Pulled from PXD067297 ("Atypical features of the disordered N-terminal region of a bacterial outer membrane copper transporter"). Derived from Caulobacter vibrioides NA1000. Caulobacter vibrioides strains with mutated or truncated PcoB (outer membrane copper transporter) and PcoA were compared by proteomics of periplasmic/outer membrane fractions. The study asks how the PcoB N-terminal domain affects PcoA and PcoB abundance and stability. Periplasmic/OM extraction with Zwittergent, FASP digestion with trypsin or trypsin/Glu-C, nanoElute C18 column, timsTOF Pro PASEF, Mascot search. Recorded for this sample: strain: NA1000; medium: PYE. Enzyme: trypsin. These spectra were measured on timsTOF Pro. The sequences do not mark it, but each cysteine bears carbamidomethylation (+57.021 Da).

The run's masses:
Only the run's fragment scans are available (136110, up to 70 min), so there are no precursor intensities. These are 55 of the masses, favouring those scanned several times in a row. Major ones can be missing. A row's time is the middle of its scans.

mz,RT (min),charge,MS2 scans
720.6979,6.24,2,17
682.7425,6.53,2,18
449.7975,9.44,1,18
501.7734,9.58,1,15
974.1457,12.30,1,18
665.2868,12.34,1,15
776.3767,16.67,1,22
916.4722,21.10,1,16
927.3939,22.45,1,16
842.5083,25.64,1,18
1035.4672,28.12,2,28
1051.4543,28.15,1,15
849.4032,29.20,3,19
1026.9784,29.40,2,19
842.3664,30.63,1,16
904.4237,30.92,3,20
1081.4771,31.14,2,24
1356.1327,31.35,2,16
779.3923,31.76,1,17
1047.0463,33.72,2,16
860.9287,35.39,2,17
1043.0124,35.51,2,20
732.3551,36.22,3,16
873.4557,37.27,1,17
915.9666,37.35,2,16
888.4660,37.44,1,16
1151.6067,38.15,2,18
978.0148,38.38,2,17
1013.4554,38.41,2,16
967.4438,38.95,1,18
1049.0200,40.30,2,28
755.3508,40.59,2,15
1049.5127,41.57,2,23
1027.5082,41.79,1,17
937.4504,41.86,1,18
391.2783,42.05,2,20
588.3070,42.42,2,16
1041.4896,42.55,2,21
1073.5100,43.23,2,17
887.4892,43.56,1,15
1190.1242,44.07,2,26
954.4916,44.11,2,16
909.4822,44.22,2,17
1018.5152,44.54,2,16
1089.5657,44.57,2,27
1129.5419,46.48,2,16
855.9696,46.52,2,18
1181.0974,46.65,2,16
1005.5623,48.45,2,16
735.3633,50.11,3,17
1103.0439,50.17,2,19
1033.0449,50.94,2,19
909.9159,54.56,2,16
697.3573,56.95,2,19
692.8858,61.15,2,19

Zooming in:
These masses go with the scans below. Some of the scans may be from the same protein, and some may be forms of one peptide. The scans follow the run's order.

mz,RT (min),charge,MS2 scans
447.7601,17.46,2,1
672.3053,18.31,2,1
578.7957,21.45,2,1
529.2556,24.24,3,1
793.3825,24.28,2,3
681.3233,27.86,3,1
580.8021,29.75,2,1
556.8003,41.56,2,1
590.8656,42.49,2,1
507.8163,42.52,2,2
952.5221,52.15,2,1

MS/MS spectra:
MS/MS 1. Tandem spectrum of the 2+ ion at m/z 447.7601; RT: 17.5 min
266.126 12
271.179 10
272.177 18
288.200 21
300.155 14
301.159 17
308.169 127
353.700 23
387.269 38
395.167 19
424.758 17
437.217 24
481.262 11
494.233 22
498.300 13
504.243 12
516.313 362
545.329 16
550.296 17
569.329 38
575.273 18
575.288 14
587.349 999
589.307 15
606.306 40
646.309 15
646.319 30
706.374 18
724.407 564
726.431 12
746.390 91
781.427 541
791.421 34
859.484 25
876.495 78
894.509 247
ID: LGHAEVIR
Est. probability: 99%
Alternative assignments: none close
Source protein: Serine palmitoyltransferase (spt, A0A0H3C7E9)
Labelled peaks: y5 587.349, y6 724.407, y7 781.427, y4 516.313, prec 894.509, b3 308.169, y5-18 569.329, y3 387.269, y6-18^2+ 353.700, y2 288.200, int. GHAE 395.167, b6-18 589.307, int. AEV 300.155, y4-18 498.300, y2-17 271.179

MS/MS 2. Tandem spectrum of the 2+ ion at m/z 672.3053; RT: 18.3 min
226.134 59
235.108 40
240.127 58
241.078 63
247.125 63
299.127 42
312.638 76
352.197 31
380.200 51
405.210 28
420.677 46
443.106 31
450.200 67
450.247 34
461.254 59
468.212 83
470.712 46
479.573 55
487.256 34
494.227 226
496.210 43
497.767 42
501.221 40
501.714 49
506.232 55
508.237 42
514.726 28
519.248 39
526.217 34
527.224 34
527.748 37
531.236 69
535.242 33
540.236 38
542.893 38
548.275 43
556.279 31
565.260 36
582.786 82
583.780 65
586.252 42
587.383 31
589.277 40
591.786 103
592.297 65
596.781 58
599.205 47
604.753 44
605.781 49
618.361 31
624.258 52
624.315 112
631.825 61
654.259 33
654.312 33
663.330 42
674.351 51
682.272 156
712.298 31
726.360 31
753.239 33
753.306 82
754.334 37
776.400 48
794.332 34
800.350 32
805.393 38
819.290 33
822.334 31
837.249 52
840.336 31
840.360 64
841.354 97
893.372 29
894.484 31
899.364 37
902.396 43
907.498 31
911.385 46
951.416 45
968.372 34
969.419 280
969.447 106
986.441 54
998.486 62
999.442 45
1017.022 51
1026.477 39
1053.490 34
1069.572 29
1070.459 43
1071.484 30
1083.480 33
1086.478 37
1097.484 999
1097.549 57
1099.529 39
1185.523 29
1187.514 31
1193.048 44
ID: ASVSAAHTDEQID
Est. probability: 99%
Alternative assignments: none close
Source protein: Serine palmitoyltransferase (spt, A0A0H3C7E9)
Labelled peaks: b11 1097.484, b10 969.419, b7 624.315, y2 247.125, b12-18^2+ 596.781, b12^2+ 605.781, y8-17 911.385, y7-17^2+ 420.677, b10-18 951.416, y9 999.442, b11-18^2+ 540.236, y10 1086.478, b6 487.256, y7-17 840.336, y11 1185.523

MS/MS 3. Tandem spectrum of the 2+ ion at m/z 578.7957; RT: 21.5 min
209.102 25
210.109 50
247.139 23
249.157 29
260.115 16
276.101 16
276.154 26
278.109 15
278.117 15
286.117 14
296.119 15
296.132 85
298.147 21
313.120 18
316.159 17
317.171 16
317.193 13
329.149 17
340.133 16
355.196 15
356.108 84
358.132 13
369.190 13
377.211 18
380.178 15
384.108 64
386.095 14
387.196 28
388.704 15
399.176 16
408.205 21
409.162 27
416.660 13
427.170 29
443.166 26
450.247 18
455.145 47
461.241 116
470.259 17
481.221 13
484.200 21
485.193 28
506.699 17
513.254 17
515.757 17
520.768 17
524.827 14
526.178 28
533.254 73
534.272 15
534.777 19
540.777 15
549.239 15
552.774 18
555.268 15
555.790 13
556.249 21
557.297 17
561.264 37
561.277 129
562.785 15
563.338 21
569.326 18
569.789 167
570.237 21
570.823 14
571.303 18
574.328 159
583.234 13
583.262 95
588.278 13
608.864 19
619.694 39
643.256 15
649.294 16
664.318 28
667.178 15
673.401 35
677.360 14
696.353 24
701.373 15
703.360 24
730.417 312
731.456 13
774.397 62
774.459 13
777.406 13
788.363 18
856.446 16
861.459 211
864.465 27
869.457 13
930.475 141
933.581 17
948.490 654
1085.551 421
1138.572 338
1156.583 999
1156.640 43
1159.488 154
ID: AHSMGVLGATGR
Est. probability: 99%
Alternative assignments: none close
Source protein: Serine palmitoyltransferase (spt, A0A0H3C7E9)
Labelled peaks: prec 1156.583, y10 948.490, y11 1085.551, y8 730.417, y9 861.459, prec-18^2+ 569.789, y6 574.328, y10-18 930.475, y5 461.241, b6 583.262, b3 296.132, y7 673.401, b4 427.170, y4-17 387.196, b4-18 409.162, b2 209.102, b7 696.353, b5 484.200, y11-18^2+ isotope 534.777, y3-17 316.159, y6-17 557.297, a4 399.176, int. SMG 276.101, a6 555.268, y11-18^2+ 534.272

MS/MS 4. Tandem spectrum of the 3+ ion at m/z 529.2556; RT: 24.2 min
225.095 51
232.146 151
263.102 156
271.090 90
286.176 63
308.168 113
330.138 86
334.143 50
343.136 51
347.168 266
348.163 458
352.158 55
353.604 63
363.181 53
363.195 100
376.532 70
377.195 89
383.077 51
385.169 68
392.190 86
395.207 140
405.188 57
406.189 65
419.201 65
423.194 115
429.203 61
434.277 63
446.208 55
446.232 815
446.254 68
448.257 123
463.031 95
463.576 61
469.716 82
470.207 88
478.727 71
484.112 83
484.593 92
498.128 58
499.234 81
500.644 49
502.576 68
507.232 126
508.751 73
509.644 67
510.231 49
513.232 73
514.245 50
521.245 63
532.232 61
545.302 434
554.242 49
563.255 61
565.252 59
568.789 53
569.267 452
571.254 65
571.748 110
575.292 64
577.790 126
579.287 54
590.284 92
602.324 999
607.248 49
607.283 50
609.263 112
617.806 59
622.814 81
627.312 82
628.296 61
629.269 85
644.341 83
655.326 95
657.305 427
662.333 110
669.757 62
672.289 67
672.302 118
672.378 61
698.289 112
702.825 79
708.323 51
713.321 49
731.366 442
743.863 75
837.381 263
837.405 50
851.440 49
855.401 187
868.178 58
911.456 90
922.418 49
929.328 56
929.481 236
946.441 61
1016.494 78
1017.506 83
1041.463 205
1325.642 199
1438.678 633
ID: FDAVHSPTEGVVDGR
Est. probability: 99%
Alternative assignments: none close
Source protein: Serine palmitoyltransferase (spt, A0A0H3C7E9)
Labelled peaks: y6 602.324, y4 446.232, y14 1438.678, y7 731.366, y5 545.302, b6 657.305, y3 347.168, b8-18 837.381, y9 929.481, b10 1041.463, b8 855.401, b2 263.102, int. DAVH 423.194, y13^2+ 662.333, y9-18 911.456, y3-17 330.138, y10 1016.494, y10^2+ 508.751, int. PTEG 385.169, b8-18^2+ 419.201, b10^2+ 521.245, y4-17 429.203, y12-18^2+ 617.806, b3 334.143

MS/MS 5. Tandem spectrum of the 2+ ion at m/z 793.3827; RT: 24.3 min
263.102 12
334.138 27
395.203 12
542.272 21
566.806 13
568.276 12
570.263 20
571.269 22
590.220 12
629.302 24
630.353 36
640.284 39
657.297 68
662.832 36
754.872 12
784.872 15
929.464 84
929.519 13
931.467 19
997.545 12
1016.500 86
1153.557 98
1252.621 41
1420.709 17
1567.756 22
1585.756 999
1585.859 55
Same neutral mass as scan 4, at another charge and at about the same time. The peaks in common include that scan's b2, b3, b6, y9 and y10.
ID: FDAVHSPTEGVVDGR
Est. probability: 90%
Alternative assignments: none close
Source protein: Serine palmitoyltransferase (spt, A0A0H3C7E9)
Labelled peaks: prec 1585.756, y11 1153.557, y10 1016.500, y9 929.464, b6 657.297, y12 1252.621, b3 334.138, a6 629.302, a5 542.272, b5 570.263, prec-17^2+ 784.872, b2 263.102, int. AVHS 395.203, y11-18^2+ 568.276

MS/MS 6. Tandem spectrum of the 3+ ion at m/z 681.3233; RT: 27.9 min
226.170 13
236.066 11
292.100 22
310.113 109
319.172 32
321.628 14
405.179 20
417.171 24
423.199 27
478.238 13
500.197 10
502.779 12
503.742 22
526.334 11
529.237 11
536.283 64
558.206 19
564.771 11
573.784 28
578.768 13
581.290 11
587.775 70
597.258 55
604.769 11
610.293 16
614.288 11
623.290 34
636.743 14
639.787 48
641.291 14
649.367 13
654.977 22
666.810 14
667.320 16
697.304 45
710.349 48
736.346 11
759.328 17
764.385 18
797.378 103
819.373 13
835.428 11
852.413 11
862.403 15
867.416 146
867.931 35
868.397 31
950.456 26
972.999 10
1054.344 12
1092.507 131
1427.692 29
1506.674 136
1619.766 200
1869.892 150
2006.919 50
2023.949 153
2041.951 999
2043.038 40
ID: GDHLILDADSHASIYDGSR
Est. probability: 99%
Alternative assignments: none close
Source protein: Serine palmitoyltransferase (spt, A0A0H3C7E9)
Labelled peaks: prec 2041.951, y15 1619.766, y17 1869.892, y14 1506.674, y10 1092.507, b3 310.113, y7 797.378, b11^2+ 587.775, b5 536.283, y5 597.258, y12^2+ 639.787, y6 710.349, y13^2+ 697.304, b12^2+ 623.290, y3 319.172, b14-18 1427.692, b4 423.199, b9 950.456, y4-17 417.171, b3-18 292.100, b7 764.385, b16^2+ 862.403, b13^2+ 666.810, b11-18^2+ 578.768, b6 649.367, b12-18^2+ 614.288, b8 835.428

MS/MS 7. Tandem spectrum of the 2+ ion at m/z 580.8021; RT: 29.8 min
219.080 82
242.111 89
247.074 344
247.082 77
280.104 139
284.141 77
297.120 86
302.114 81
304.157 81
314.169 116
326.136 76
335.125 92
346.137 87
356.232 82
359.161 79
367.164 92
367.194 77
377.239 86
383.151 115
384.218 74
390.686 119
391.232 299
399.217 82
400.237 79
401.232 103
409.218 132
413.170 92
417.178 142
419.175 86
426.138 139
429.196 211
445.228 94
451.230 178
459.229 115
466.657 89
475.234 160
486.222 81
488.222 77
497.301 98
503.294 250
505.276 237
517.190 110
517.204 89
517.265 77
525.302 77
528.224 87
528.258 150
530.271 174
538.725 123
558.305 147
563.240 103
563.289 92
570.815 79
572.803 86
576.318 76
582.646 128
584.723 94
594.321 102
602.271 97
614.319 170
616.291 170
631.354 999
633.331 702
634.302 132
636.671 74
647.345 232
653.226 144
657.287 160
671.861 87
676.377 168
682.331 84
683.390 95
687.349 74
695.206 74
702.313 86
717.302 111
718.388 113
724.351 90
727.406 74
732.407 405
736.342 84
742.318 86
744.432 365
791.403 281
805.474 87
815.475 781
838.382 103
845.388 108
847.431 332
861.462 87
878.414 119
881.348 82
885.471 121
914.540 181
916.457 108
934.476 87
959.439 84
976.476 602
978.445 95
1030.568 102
ID: AIQ(deam)DVGANPFK
Est. probability: 99%
Alternative assignments: none close
Source protein: Serine palmitoyltransferase (spt, A0A0H3C7E9)
Labelled peaks: y6 633.331, y9 976.476, y7 732.407, y8 847.431, y3 391.232, y4 505.276, b4 429.196, b5 528.258, b3 314.169, y9-17 959.439, y5 576.318

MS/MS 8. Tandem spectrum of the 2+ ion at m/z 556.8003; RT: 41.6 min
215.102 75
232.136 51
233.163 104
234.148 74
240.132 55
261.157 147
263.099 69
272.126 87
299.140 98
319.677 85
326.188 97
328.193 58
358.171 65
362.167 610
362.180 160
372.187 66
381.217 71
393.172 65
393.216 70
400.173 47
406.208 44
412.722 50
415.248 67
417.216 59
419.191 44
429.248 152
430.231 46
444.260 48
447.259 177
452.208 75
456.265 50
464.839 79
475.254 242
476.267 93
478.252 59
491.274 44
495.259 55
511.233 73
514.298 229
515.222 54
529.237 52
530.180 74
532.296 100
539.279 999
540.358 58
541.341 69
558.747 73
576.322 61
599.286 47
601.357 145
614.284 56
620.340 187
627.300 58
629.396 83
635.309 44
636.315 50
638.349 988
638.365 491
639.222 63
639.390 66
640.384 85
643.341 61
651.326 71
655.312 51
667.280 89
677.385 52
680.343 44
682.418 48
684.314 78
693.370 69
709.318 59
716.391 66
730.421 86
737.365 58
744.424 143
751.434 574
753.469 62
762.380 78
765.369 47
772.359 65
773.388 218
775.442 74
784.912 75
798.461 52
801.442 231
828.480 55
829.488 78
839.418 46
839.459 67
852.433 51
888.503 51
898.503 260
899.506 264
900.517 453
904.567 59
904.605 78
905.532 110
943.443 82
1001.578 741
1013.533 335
ID: VDFIVGTFSK
Est. probability: 99%
Alternative assignments: none close
Source protein: Serine palmitoyltransferase (spt, A0A0H3C7E9)
Labelled peaks: y5 539.279, y6 638.349, b3 362.167, y7 751.434, y9 1013.533, y8 isotope 899.506, y8 898.503, b4 475.254, y6-18 620.340, a4 447.259, y6^2+ 319.677, b2 215.102, y2 234.148, y3 381.217

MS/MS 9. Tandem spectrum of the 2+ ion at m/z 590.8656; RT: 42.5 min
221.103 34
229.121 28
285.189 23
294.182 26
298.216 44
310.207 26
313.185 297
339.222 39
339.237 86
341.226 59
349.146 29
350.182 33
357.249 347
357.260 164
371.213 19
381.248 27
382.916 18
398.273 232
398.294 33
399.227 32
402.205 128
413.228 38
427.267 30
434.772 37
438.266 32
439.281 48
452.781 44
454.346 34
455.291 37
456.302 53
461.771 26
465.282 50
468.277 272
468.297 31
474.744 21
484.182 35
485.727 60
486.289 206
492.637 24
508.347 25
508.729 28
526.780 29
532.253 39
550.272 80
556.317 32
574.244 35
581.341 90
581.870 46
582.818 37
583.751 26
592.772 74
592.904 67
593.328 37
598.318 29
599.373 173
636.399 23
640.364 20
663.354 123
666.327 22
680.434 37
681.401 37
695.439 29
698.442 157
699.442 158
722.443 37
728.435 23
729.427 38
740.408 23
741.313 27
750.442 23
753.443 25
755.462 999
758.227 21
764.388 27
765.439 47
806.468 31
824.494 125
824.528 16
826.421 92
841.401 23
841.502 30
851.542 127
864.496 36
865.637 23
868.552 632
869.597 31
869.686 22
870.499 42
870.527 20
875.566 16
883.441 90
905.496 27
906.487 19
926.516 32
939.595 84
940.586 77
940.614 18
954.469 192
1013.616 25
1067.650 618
ID: IGAALGVIEPLK
Est. probability: 99%
Alternative assignments: none close
Source protein: Serine palmitoyltransferase (spt, A0A0H3C7E9)
Labelled peaks: y7 755.462, y8 868.552, y11 1067.650, y3 357.249, b4 313.185, y4-18 468.277, y4 486.289, y5 599.373, y6 698.442, b9 824.494, y3-18 339.237, y9 939.595, b6-18 465.282, prec-18^2+ 581.870, y8^2+ 434.772, y6-18 680.434, b9-18 806.468, b8 695.439, a4 285.189

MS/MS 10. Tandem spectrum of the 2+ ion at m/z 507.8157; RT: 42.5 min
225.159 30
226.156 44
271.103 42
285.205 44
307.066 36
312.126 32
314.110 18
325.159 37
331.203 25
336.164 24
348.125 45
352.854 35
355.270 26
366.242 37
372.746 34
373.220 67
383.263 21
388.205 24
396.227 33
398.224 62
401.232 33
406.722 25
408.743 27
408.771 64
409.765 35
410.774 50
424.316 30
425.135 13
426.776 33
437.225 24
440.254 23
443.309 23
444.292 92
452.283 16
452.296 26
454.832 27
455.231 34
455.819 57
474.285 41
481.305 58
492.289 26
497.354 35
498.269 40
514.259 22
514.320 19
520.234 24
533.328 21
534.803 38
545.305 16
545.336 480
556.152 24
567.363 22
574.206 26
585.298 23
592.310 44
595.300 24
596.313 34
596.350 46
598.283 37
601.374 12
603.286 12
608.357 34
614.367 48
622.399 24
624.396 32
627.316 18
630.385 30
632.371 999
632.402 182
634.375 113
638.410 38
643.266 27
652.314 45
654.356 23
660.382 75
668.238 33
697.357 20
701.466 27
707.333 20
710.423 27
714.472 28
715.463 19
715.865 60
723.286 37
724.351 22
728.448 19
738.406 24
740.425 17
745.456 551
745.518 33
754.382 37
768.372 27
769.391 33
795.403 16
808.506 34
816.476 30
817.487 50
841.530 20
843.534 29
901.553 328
ID: LGVLSTLVGR
Est. probability: 99%
Alternative assignments: none close
Source protein: Serine palmitoyltransferase (spt, A0A0H3C7E9)
Labelled peaks: y6 632.371, y7 745.456, y5 545.336, y9 901.553, y4 444.292, y6-18 614.367, a4 355.270, y3 331.203, b4 383.263, b5-18 452.283

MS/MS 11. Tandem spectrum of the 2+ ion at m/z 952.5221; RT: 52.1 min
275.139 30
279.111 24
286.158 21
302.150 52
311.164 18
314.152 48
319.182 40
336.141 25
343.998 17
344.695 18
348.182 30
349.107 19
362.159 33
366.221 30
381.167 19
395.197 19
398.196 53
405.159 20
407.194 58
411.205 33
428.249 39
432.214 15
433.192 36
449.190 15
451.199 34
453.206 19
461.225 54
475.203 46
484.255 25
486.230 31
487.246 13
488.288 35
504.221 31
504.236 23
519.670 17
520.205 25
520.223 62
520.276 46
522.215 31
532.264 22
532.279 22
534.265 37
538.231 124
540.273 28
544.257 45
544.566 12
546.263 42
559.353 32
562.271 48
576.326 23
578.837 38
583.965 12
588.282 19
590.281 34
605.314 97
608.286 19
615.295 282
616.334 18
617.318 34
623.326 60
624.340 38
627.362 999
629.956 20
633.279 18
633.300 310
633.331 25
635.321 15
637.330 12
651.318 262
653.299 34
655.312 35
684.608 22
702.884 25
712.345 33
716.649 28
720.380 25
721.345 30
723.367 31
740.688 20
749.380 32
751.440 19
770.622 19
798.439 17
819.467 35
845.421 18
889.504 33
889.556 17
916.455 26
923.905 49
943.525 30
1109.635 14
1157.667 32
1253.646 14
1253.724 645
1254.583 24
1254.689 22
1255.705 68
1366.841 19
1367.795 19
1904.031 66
ID: MFTASLPPAVAASTVTALR
Est. probability: 99%
Alternative assignments: none close
Source protein: Serine palmitoyltransferase (spt, A0A0H3C7E9)
Labelled peaks: y13^2+ 627.362, y13 1253.724, b6-18 633.300, b6 651.318, b5 538.231, prec 1904.031, b5-18 520.223, int. FTAS 407.194, y12^2+ 578.837, b4-18 433.192, b4 451.199, y9 889.504, y5 559.353, b9 916.455, b2 279.111, b8 845.421

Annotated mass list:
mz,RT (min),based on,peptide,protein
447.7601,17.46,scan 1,LGHAEVIR,spt
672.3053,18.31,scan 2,ASVSAAHTDEQID,spt
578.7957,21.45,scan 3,AHSMGVLGATGR,spt
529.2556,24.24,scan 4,FDAVHSPTEGVVDGR,spt
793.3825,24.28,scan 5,FDAVHSPTEGVVDGR,spt
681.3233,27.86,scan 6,GDHLILDADSHASIYDGSR,spt
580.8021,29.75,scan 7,AIQ(deam)DVGANPFK,spt
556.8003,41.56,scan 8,VDFIVGTFSK,spt
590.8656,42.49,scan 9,IGAALGVIEPLK,spt
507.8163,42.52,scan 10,LGVLSTLVGR,spt
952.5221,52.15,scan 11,MFTASLPPAVAASTVTALR,spt

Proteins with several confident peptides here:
- Scans 1, 2, 3, 4, 5, 6, 7, 8, 9, 10 and 11: 10 peptides of Serine palmitoyltransferase (spt, A0A0H3C7E9). These scans cover residues 16-26, 29-43, 117-153, 212-223, 235-244, 271-289, 368-380 and 389-400 of its 404 residues.